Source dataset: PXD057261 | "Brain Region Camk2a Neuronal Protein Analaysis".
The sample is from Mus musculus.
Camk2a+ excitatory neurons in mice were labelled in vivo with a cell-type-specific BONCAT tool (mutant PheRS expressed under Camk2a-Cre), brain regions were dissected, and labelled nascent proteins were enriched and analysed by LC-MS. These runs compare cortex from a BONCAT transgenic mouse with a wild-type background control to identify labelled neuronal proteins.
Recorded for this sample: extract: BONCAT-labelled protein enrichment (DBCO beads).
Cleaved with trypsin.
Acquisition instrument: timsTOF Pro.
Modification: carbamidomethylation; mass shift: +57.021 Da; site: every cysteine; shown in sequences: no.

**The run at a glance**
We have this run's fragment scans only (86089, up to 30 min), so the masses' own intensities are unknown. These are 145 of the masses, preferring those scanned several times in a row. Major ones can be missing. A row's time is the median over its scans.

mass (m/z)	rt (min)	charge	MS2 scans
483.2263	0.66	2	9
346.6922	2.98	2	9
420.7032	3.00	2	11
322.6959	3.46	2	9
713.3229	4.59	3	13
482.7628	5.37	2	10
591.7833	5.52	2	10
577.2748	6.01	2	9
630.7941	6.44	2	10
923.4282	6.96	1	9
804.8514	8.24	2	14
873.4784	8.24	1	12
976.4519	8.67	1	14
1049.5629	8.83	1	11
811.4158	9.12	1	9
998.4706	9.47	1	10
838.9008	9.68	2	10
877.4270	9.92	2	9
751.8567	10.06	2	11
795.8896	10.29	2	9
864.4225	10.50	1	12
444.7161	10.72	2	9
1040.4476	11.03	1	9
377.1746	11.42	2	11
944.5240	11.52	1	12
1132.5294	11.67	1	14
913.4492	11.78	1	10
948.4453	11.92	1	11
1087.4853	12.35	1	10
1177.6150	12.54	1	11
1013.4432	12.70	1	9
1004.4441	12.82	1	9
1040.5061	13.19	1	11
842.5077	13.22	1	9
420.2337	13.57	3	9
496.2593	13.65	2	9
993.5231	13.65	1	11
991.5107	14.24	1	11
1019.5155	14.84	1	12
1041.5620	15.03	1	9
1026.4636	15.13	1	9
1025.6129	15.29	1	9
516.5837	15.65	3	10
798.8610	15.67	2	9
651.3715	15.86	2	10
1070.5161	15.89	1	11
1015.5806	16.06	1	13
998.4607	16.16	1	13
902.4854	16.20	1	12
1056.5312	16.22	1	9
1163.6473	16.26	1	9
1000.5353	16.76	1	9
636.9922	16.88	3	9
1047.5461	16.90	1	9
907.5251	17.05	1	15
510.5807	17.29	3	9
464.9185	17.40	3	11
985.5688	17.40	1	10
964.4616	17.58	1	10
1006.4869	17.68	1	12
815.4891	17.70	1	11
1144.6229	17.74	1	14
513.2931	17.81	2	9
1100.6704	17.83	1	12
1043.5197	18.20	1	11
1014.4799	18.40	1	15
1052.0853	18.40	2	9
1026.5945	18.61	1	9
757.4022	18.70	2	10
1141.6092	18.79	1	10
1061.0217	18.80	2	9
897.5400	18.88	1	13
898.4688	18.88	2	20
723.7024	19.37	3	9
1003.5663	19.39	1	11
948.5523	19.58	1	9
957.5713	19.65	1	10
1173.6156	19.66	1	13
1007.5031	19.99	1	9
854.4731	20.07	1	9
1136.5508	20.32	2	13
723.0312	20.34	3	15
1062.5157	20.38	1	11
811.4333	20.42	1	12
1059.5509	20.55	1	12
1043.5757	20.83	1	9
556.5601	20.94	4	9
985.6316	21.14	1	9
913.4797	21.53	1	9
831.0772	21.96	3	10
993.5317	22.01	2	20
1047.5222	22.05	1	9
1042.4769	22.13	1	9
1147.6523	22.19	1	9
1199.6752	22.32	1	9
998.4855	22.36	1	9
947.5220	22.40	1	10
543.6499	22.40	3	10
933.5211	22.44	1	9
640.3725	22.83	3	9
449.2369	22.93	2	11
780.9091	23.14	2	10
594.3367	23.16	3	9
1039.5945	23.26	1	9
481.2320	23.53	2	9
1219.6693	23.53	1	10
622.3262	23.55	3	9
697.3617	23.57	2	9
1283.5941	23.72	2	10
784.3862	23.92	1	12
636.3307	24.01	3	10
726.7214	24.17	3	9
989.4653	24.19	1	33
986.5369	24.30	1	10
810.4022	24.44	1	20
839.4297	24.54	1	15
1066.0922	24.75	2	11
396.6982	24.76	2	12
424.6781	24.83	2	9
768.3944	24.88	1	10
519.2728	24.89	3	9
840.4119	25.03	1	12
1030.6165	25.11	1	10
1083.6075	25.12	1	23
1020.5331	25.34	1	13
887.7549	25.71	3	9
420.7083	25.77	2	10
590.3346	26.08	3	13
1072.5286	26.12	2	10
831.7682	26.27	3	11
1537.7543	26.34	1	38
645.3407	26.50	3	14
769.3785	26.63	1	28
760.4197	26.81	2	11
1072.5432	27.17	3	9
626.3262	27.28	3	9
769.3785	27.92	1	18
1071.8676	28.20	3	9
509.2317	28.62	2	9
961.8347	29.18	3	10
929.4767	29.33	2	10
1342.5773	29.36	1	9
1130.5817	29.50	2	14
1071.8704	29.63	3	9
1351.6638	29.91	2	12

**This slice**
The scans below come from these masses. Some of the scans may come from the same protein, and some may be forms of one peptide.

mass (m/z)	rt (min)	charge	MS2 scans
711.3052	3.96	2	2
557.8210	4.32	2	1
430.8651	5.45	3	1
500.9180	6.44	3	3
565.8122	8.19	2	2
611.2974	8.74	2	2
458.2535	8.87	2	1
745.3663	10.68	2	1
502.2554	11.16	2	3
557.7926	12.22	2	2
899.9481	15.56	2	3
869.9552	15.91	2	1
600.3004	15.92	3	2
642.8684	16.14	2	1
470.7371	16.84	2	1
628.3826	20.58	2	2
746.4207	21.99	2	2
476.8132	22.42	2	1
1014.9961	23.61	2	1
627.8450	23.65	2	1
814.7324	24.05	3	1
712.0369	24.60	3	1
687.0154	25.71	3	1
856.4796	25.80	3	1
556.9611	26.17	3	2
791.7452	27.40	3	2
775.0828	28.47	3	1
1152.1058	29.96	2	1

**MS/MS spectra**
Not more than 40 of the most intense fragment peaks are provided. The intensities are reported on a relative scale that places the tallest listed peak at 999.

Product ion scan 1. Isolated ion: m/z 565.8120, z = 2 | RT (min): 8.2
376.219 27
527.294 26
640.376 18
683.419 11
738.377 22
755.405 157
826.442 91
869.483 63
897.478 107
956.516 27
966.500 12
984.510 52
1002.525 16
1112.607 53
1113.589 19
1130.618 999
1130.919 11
Fragment assignments:
376.219 y4
527.294 b4
640.376 b5
755.405 b6
826.442 b7
897.478 b8
984.510 b9
738.377 b6-NH3
966.500 b9-H2O
869.483 a8
956.516 a9
1130.618 precursor
Leading candidate: RLQELDAASK, very high
Source protein: Clathrin light chain B (Cltb, Q6IRU5)

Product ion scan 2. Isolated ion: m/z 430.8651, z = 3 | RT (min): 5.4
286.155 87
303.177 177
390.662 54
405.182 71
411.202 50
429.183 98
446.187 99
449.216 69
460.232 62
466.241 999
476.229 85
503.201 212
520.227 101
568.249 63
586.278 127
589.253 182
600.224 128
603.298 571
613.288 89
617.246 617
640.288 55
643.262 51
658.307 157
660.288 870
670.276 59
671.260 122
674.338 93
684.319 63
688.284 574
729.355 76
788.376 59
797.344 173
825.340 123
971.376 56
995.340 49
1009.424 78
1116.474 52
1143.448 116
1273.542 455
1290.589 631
Fragment assignments:
303.177 y2
466.241 y3
603.298 y4
674.338 y5
788.376 y6
286.155 b2
446.187 b3
503.201 b4
617.246 b5
688.284 b6
825.340 b7
1116.474 b9
449.216 y3-NH3
586.278 y4-NH3
600.224 b5-NH3
670.276 b6-H2O
671.260 b6-NH3
971.376 b8-NH3
589.253 a5
660.288 a6
797.344 a7
Leading candidate: RECGNAHYQR, very high
Source protein: Peptidyl-prolyl cis-trans isomerase FKBP8 (Fkbp8, O35465)

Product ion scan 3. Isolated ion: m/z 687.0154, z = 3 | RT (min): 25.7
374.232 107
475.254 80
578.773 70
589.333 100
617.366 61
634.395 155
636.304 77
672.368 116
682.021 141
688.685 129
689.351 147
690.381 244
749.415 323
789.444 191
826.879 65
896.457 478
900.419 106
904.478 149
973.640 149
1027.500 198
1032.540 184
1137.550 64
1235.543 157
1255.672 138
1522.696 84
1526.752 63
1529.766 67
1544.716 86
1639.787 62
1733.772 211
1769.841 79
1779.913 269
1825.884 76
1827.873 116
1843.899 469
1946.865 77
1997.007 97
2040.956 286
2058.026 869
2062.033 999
Fragment assignments:
634.395 y5
749.415 y6
896.457 y7
1027.500 y8
1843.899 y15
589.333 b5
690.381 b6
789.444 b7
904.478 b8
1032.540 b9
900.419 b15++
617.366 y5-NH3
1137.550 y9-H2O
1825.884 y15-H2O
672.368 b6-H2O
475.254 PYLT internal
689.351 PYLTVD internal
Leading candidate: SKPYLTVDQMM(+15.99)DFINLK, very high
Source protein: 1-phosphatidylinositol 4,5-bisphosphate phosphodiesterase beta-1 (Plcb1, Q9Z1B3)

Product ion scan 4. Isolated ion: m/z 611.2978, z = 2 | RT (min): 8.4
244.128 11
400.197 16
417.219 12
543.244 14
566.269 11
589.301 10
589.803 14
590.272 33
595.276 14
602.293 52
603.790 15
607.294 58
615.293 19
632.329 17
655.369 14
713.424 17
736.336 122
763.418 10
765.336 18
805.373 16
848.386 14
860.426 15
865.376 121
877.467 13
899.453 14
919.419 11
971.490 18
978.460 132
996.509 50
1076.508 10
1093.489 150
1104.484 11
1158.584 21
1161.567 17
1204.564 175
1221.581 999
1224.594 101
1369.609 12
Fragment assignments:
417.219 y3
607.294 y4
736.336 y5
865.376 y6
978.460 y7
1093.489 y8
244.128 b2
615.293 b5
805.373 b6
919.419 b7
400.197 y3-NH3
590.272 y4-NH3
602.293 precursor-H2O++
1221.581 precursor
Leading candidate: KDLEEW(+3.99)NQR, high
Source protein: Clathrin light chain B (Cltb, Q6IRU5)

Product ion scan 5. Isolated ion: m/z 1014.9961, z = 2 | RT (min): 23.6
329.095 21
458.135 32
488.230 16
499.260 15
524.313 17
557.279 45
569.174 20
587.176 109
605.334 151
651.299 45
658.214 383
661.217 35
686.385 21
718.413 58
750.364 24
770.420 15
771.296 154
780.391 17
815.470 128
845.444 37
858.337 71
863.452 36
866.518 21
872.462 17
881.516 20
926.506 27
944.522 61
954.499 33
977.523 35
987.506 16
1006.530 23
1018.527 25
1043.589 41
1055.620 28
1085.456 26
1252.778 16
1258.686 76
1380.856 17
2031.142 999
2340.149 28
Fragment assignments:
605.334 y5
718.413 y6
815.470 y7
944.522 y8
1043.589 y9
1258.686 y11
686.385 y12++
329.095 b3
458.135 b4
587.176 b5
658.214 b6
771.296 b7
858.337 b8
1085.456 b10
926.506 y8-H2O
569.174 b5-H2O
Leading candidate: (-17.03)-QGCEEAISQVEPLPTLM(+15.99)K, high
Source protein: Germinal-center associated nuclear protein (Mcm3ap, Q9WUU9)

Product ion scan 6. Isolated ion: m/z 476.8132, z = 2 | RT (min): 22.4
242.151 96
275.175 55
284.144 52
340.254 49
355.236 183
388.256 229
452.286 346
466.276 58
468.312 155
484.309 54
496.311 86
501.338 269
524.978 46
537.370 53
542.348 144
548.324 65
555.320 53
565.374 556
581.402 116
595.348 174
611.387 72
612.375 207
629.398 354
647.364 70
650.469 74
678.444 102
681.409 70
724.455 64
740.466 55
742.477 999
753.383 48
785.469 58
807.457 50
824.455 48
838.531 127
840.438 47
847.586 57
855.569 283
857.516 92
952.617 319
Fragment assignments:
275.175 y2
388.256 y3
501.338 y4
629.398 y5
742.477 y6
855.569 y7
452.286 b4
565.374 b5
678.444 b6
484.309 y4-NH3
612.375 y5-NH3
838.531 y7-NH3
952.617 precursor
242.151 LQ internal
355.236 LLQ internal
Leading candidate: PLLQLLQK, very high
Source protein: m7GpppX diphosphatase (Dcps, Q9DAR7)

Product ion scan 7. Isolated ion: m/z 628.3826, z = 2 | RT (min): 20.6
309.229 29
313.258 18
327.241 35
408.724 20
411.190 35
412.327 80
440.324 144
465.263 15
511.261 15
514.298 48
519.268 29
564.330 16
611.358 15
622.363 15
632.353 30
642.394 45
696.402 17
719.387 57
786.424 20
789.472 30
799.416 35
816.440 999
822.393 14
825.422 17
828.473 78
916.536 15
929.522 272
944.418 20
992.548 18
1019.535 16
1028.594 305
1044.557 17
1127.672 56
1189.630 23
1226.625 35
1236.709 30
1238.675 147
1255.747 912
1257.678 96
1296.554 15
Fragment assignments:
519.268 y4
632.353 y5
719.387 y6
816.440 y7
408.724 y7++
929.522 y8
465.263 y8++
1028.594 y9
1127.672 y10
564.330 y10++
327.241 b3
440.324 b4
799.416 y7-NH3
309.229 b3-H2O
412.327 a4
Leading candidate: KVVLPSLACLR, very high
Source protein: 1-phosphatidylinositol 4,5-bisphosphate phosphodiesterase beta-1 (Plcb1, Q9Z1B3)

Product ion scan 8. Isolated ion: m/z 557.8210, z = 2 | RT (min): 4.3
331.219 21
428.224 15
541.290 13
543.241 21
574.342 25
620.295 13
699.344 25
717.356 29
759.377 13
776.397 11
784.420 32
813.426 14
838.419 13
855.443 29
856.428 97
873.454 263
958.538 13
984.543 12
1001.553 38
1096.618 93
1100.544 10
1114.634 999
Fragment assignments:
331.219 y2
574.342 y4
776.397 y6
873.454 y7
1001.553 y8
541.290 b5
784.420 b7
759.377 y6-NH3
855.443 y7-H2O
856.428 y7-NH3
428.224 y7-H2O++
1114.634 precursor
543.241 PSDKD internal
699.344 PSDKDR internal
Leading candidate: LKPSDKDRR, very high
Source protein: Protein kinase C alpha type (Prkca, P20444)

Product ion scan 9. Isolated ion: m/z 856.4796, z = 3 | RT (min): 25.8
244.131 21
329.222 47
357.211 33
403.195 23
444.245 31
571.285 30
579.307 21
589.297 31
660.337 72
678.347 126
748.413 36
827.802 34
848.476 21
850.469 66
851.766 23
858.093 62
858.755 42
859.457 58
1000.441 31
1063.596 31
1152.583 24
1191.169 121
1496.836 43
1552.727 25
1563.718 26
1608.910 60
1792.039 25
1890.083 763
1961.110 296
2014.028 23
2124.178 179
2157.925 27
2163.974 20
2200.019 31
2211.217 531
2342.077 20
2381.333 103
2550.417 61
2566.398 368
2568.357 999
Fragment assignments:
748.413 y14++
1608.910 y15
1890.083 y18
1961.110 y19
2124.178 y20
2211.217 y21
2381.333 y23
1191.169 y23++
244.131 b3
357.211 b4
444.245 b5
678.347 b7
589.297 b6-H2O
660.337 b7-H2O
850.469 precursor-H2O+++
403.195 YAPA internal
Leading candidate: SVGLSYAPALLGRPSSDNPNVLVLK, high
Source protein: Solute carrier family 25 member 16 (Slc25a16, Q8C0K5)

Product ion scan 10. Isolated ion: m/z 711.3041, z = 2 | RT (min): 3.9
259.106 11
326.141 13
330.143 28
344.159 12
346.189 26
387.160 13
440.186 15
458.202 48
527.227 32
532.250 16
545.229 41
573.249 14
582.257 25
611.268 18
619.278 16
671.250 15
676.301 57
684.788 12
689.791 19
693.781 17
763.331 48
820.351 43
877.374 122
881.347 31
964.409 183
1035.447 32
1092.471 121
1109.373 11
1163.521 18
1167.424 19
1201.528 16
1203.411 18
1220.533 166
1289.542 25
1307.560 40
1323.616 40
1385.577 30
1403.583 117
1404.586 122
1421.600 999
Fragment assignments:
346.189 y3
532.250 y5
619.278 y6
676.301 y7
763.331 y8
820.351 y9
877.374 y10
964.409 y11
1035.447 y12
1092.471 y13
1163.521 y14
582.257 y14++
1220.533 y15
1307.560 y16
259.106 b3
330.143 b4
387.160 b5
458.202 b6
545.229 b7
573.249 y14-H2O++
1289.542 y16-H2O
440.186 b6-H2O
527.227 b7-H2O
1421.600 precursor
Leading candidate: NSGAGASGGSGSGENGR, very high
Source protein: Glutamate receptor 1 (Gria1, P23818)

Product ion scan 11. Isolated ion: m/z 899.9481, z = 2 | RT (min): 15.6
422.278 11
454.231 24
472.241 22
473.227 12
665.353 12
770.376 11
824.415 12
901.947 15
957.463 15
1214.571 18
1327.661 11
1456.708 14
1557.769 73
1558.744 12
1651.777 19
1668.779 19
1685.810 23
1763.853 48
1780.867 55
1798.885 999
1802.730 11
Fragment assignments:
422.278 y3
665.353 y5
957.463 y7
1214.571 y9
1327.661 y10
1456.708 y11
1557.769 y12
1685.810 y13
472.241 b4
770.376 y12-H2O++
1668.779 y13-NH3
454.231 b4-H2O
824.415 b7-H2O
1798.885 precursor
Leading candidate: LQTELEQEYQDKFK, very high
Source protein: 1-phosphatidylinositol 4,5-bisphosphate phosphodiesterase beta-1 (Plcb1, Q9Z1B3)

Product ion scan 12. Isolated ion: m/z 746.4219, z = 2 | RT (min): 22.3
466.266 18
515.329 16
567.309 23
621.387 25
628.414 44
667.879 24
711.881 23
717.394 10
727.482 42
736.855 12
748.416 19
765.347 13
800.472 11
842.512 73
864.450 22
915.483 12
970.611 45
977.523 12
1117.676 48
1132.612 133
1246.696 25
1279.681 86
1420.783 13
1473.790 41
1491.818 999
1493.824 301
Fragment assignments:
515.329 y4
628.414 y5
727.482 y6
842.512 y7
970.611 y8
1117.676 y9
1246.696 y10
1420.783 y12
765.347 b7
1491.818 precursor
Leading candidate: ASSEFKDVLLNLR, high
Source protein: Wolframin (Wfs1, P56695)

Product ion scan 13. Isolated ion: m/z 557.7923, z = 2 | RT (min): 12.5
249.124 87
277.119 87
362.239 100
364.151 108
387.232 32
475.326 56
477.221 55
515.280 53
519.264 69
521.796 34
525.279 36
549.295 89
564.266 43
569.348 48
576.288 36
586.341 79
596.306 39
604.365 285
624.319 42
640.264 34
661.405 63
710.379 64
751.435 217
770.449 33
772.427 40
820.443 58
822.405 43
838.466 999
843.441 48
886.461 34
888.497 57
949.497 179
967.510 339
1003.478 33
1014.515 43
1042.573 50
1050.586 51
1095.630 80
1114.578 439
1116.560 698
Fragment assignments:
362.239 y3
475.326 y4
604.365 y5
751.435 y6
838.466 y7
967.510 y8
277.119 b2
364.151 b3
640.264 b5
949.497 y8-H2O
249.124 a2
1114.578 precursor
Leading candidate: FESFEISKK, very high
Source protein: 1-phosphatidylinositol 4,5-bisphosphate phosphodiesterase beta-1 (Plcb1, Q9Z1B3)

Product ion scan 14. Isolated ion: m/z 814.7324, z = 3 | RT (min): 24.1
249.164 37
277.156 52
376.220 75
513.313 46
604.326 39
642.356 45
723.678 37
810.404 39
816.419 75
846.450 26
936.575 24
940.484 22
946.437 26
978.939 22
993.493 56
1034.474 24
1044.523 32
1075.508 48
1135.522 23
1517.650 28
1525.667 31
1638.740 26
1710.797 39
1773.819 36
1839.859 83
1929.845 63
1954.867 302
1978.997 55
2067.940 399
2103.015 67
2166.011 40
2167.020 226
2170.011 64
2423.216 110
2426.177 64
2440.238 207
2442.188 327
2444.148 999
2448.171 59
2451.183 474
Fragment assignments: none made
Leading candidate: no confident match

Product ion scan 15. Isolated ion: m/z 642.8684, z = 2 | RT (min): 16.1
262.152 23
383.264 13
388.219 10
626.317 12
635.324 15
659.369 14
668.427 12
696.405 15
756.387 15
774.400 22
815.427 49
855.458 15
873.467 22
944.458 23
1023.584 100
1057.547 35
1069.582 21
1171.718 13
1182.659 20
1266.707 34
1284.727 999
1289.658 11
Fragment assignments:
262.152 y2
815.427 y7
696.405 b6
1023.584 b9
1284.727 precursor
Leading candidate: LSLRPELVDSR, high
Source protein: Solute carrier family 25 member 44 (Slc25a44, Q8BGF9)

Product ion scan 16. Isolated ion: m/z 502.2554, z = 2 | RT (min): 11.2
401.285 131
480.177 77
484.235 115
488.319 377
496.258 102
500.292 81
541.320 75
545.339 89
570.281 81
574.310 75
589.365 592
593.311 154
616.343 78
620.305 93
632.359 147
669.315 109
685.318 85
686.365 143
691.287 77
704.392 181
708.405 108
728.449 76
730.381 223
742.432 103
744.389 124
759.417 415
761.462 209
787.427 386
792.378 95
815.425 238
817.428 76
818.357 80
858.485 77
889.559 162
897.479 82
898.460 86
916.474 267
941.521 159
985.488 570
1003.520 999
Fragment assignments:
401.285 y3
488.319 y4
589.365 y5
704.392 y6
787.427 y7
916.474 y8
898.460 y8-H2O
Leading candidate: SET(-18.01)DTSLIR, high
Source protein: T-complex protein 1 subunit zeta (Cct6a, P80317)

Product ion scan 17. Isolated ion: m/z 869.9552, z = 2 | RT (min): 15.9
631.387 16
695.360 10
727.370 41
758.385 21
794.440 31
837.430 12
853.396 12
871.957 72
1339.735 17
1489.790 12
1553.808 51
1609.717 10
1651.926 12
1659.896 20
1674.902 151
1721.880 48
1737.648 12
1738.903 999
Fragment assignments:
631.387 y5
794.440 y6
727.370 y12++
1738.903 precursor
Leading candidate: SVVNM(+15.99)ADVIYKDQLK, low
Source protein: Disintegrin and metalloproteinase domain-containing protein 22 (Adam22, Q9R1V6), if the peptide is right

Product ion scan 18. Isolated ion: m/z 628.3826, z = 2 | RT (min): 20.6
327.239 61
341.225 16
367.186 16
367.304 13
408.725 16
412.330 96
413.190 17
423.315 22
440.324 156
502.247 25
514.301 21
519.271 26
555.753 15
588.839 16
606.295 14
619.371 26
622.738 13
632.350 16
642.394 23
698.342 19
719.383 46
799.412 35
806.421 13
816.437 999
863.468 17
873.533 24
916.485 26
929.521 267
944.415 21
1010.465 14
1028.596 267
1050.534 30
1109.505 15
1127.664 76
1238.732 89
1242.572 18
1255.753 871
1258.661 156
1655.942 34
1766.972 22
The same precursor as scan 7 and at about the same time. Shared peaks include scan 7's y4, y5, y6, y7, y7++, y8, y9 and y10.
Fragment assignments:
519.271 y4
632.350 y5
719.383 y6
816.437 y7
408.725 y7++
929.521 y8
1028.596 y9
1127.664 y10
327.239 b3
440.324 b4
502.247 y4-NH3
799.412 y7-NH3
412.330 a4
619.371 precursor-H2O++
1255.753 precursor
Leading candidate: KVVLPSLACLR, very high
Source protein: 1-phosphatidylinositol 4,5-bisphosphate phosphodiesterase beta-1 (Plcb1, Q9Z1B3)

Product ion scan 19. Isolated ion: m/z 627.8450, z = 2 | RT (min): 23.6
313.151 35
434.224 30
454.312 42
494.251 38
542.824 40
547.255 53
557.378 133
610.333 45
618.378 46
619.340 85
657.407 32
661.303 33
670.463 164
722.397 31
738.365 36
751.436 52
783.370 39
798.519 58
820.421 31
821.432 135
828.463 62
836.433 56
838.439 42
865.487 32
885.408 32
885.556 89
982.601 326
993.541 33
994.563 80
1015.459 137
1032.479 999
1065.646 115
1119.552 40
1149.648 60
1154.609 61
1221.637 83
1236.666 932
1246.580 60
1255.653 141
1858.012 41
Fragment assignments: none made
Leading candidate: unknown

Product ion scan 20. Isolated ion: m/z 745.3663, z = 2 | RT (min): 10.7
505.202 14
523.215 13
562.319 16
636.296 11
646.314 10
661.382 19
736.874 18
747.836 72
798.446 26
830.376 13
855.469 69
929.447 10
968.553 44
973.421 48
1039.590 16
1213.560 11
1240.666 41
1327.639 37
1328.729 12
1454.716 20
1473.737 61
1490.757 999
Fragment assignments:
646.314 y6
973.421 y9
Leading candidate: IQFKPDDGTTPDR, low
Source protein: Far upstream element-binding protein 1 (Fubp1, Q91WJ8), if the peptide is right
Likely interfering peptide: YSNSALGHVNSTIK, charge 2, m/z 745.88; its peaks: b5 523.215, y5 562.319, b6 636.296, y7 798.446, b8 830.376, y8 855.469, b9 929.447, y9 968.553, y10 1039.590, y12 1240.666

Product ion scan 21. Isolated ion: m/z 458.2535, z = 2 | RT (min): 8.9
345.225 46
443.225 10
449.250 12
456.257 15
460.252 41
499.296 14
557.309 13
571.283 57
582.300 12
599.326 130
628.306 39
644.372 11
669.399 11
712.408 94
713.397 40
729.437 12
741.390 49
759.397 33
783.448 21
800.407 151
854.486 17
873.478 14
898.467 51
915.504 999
Fragment assignments:
345.225 y3
460.252 y4
729.437 y6
456.257 b4
571.283 b5
628.306 b6
741.390 b7
443.225 y4-NH3
599.326 y5-NH3
712.408 y6-NH3
783.448 y7-NH3
713.397 a7
449.250 precursor-H2O++
915.504 precursor
Leading candidate: DAIRDGLR, moderate; or DALRDGLR, very low
The I/L forms fit the peaks equally well.
Source protein: T-complex protein 1 subunit zeta (Cct6a, P80317) (or a close relative)

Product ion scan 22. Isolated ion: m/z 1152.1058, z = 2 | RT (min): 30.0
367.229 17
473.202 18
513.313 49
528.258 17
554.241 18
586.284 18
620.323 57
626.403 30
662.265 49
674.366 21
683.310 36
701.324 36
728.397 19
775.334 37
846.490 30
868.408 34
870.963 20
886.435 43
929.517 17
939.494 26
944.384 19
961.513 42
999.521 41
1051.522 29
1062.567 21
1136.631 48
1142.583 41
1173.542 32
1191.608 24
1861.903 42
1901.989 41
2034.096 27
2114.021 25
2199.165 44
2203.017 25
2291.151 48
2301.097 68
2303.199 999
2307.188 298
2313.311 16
Fragment assignments:
620.323 y6
846.490 y8
961.513 y9
1062.567 y10
1191.608 y11
473.202 b5
586.284 b6
886.435 b9
999.521 b10
683.310 b7-NH3
868.408 b9-H2O
2303.199 precursor
Leading candidate: AEASNINSVIIETDIIGSDLTK, high
Source protein: Zinc finger MYM-type protein 2 (Zmym2, Q9CU65)

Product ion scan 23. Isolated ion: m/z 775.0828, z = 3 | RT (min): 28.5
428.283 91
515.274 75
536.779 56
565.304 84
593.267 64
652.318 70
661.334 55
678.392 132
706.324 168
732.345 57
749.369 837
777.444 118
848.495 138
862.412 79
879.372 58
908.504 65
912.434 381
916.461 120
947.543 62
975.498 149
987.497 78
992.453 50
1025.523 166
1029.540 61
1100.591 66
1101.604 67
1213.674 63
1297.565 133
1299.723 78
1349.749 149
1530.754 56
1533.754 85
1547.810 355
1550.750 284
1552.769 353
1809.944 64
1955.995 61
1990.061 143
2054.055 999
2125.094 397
Fragment assignments:
652.318 y5
749.369 y6
912.434 y7
1025.523 y8
1809.944 y15
2054.055 y17
2125.094 y18
661.334 b6
862.412 b8
975.498 b9
732.345 y6-NH3
1990.061 y17-CH4SO
706.324 PFM(+15.99)SNI internal
Leading candidate: VVAPFM(+15.99)SNIPLLLYPQDHPR, very high
Source protein: Prosaposin (Psap, Q61207)

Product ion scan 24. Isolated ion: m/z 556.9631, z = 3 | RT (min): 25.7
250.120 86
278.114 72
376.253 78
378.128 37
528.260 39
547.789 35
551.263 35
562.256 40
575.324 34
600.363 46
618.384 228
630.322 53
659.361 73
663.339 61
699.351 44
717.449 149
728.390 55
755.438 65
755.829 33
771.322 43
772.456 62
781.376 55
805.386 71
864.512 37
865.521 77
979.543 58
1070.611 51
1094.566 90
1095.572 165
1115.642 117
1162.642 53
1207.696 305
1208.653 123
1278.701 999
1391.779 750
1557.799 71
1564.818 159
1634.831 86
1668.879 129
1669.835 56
Fragment assignments:
376.253 y3
618.384 y5
717.449 y6
864.512 y7
979.543 y8
1094.566 y9
547.789 y9++
1278.701 y11
1391.779 y12
278.114 b2
575.324 b5
805.386 b7
600.363 y5-H2O
250.120 a2
1668.879 precursor
378.128 DDF internal
Leading candidate: NYIALDDFVELTKK, very high
Source protein: Wolframin (Wfs1, P56695)

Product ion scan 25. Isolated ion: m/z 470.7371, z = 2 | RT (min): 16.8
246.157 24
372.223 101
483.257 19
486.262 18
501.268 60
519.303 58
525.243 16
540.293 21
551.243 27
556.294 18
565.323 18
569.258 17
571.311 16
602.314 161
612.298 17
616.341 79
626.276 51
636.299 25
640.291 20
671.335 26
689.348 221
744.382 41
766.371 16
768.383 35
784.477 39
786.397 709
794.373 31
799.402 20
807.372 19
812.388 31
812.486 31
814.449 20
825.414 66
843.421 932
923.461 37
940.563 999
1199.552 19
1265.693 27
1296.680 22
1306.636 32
Fragment assignments:
372.223 y4
768.383 y8
569.258 b6
626.276 b7
794.373 b9
551.243 b6-H2O
766.371 a9
Leading candidate: ATSPDPGAPK, very low
Source protein: Forkhead box protein S1 (Foxs1, Q61574), if the peptide is right

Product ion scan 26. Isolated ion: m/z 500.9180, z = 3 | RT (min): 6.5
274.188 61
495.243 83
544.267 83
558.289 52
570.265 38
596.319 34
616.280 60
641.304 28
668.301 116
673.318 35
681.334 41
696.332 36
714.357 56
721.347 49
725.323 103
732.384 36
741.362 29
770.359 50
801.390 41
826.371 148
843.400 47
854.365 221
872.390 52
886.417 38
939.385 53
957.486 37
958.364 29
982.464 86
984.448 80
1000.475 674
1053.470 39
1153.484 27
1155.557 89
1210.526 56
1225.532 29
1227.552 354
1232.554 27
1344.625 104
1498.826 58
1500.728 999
Fragment assignments:
274.188 y2
957.486 y8
616.280 y11++
1344.625 y12
544.267 b5
770.359 b7
1227.552 b11
714.357 y6-NH3
843.400 y7-NH3
939.385 b9-NH3
1210.526 b11-NH3
495.243 precursor-NH3+++
1500.728 precursor
Leading candidate: RLGCGPEGERDVR, high
Source protein: Protein kinase C alpha type (Prkca, P20444)

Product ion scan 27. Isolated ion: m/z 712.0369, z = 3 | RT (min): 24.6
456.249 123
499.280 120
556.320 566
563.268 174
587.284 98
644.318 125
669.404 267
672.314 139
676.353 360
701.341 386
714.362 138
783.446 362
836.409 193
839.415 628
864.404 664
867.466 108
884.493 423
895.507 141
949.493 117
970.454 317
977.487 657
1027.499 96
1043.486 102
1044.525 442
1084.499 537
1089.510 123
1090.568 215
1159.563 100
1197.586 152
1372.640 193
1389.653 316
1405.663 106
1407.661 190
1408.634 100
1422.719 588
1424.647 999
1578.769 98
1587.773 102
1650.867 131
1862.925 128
Fragment assignments:
556.320 y5
669.404 y6
783.446 y7
884.493 y8
1044.525 y9
644.318 b5
701.341 b6
864.404 b7
977.487 b8
1090.568 b9
1578.769 b13
1862.925 b16
867.466 y8-NH3
1027.499 y9-NH3
836.409 a7
949.493 a8
Leading candidate: RDVLCGYLLCTNIGNIPR, very high
Source protein: Disintegrin and metalloproteinase domain-containing protein 22 (Adam22, Q9R1V6)

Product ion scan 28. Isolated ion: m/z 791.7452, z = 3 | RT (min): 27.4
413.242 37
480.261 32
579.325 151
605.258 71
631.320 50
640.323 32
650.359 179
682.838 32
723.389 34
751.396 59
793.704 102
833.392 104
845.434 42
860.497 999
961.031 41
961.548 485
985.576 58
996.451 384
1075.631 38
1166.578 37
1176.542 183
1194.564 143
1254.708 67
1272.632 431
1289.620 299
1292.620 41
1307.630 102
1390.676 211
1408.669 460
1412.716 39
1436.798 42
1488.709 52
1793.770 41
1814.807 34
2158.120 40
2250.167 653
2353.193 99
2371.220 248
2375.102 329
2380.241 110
Fragment assignments: none made
Leading candidate: unassigned

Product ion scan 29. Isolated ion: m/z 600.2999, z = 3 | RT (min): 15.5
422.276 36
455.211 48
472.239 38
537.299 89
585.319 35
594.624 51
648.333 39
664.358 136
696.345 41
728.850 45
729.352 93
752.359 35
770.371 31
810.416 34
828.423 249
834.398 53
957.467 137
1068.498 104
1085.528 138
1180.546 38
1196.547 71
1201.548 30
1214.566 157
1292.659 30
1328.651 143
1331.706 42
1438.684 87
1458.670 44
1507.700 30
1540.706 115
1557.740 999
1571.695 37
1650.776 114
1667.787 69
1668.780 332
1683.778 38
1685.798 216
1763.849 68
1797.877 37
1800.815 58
The same neutral mass as scan 11, at another charge and at about the same time. Shared peaks include that scan's b4, y3, y7, y9, y12 and y13.
Fragment assignments:
422.276 y3
537.299 y4
828.423 y6
957.467 y7
1085.528 y8
1214.566 y9
728.850 y11++
1557.740 y12
1685.798 y13
472.239 b4
585.319 b5
648.333 y5-NH3
810.416 y6-H2O
1068.498 y8-NH3
1196.547 y9-H2O
1438.684 y11-H2O
1540.706 y12-NH3
770.371 y12-H2O++
1667.787 y13-H2O
1668.780 y13-NH3
834.398 y13-H2O++
455.211 b4-NH3
594.624 precursor-NH3+++
Leading candidate: LQTELEQEYQDKFK, very high
Source protein: 1-phosphatidylinositol 4,5-bisphosphate phosphodiesterase beta-1 (Plcb1, Q9Z1B3)

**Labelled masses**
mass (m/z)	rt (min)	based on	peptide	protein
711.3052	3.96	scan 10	NSGAGASGGSGSGENGR	Gria1
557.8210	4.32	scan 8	LKPSDKDRR	Prkca
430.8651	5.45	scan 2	RECGNAHYQR	Fkbp8
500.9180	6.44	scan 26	RLGCGPEGERDVR	Prkca
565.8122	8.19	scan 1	RLQELDAASK	Cltb
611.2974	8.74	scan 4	KDLEEW(+3.99)NQR	Cltb
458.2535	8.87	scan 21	DAIRDGLR (I or L uncertain)	Cct6a (or a close relative)
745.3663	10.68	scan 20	IQFKPDDGTTPDR (uncertain)	Fubp1, if the peptide is right
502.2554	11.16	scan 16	SET(-18.01)DTSLIR	Cct6a
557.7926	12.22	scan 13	FESFEISKK	Plcb1
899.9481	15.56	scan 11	LQTELEQEYQDKFK	Plcb1
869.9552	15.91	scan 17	SVVNM(+15.99)ADVIYKDQLK (uncertain)	Adam22, if the peptide is right
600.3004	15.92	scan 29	LQTELEQEYQDKFK	Plcb1
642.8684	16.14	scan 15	LSLRPELVDSR	Slc25a44
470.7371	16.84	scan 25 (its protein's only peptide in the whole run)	ATSPDPGAPK (only a guess)	Foxs1, if the peptide is right (rests on one peptide)
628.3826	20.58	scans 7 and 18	KVVLPSLACLR	Plcb1
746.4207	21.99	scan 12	ASSEFKDVLLNLR	Wfs1
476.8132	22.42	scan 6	PLLQLLQK	Dcps
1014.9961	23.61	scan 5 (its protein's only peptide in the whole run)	(-17.03)-QGCEEAISQVEPLPTLM(+15.99)K	Mcm3ap (rests on one peptide)
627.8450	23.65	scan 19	unknown	-
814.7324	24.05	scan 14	unknown	-
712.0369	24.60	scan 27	RDVLCGYLLCTNIGNIPR	Adam22
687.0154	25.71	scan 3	SKPYLTVDQMM(+15.99)DFINLK	Plcb1
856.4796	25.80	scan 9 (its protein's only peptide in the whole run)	SVGLSYAPALLGRPSSDNPNVLVLK	Slc25a16 (rests on one peptide)
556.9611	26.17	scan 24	NYIALDDFVELTKK	Wfs1
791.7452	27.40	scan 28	unknown	-
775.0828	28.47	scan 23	VVAPFM(+15.99)SNIPLLLYPQDHPR	Psap
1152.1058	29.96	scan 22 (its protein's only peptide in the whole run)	AEASNINSVIIETDIIGSDLTK	Zmym2 (rests on one peptide)

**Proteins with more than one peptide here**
- Scans 1 and 4: 2 peptides of Clathrin light chain B (Cltb, Q6IRU5). These scans cover residues 113-122 and 134-142 of its 229 residues.
- Scans 3, 7, 11, 13, 18 and 29: 4 peptides of 1-phosphatidylinositol 4,5-bisphosphate phosphodiesterase beta-1 (Plcb1, Q9Z1B3). These scans cover residues 236-252, 552-560, 736-746 and 1142-1155 of its 1216 residues.
- Scans 8 and 26: 2 peptides of Protein kinase C alpha type (Prkca, P20444). These scans cover residues 231-239 and 580-592 of its 672 residues.
- Scans 12 and 24: 2 peptides of Wolframin (Wfs1, P56695). These scans cover residues 241-254 and 806-818 of its 890 residues.
- Scans 16 and 21: 2 peptides of T-complex protein 1 subunit zeta (Cct6a, P80317). These scans cover residues 200-208 and 389-396 of its 531 residues. 1 of the peptides could also come from a close relative.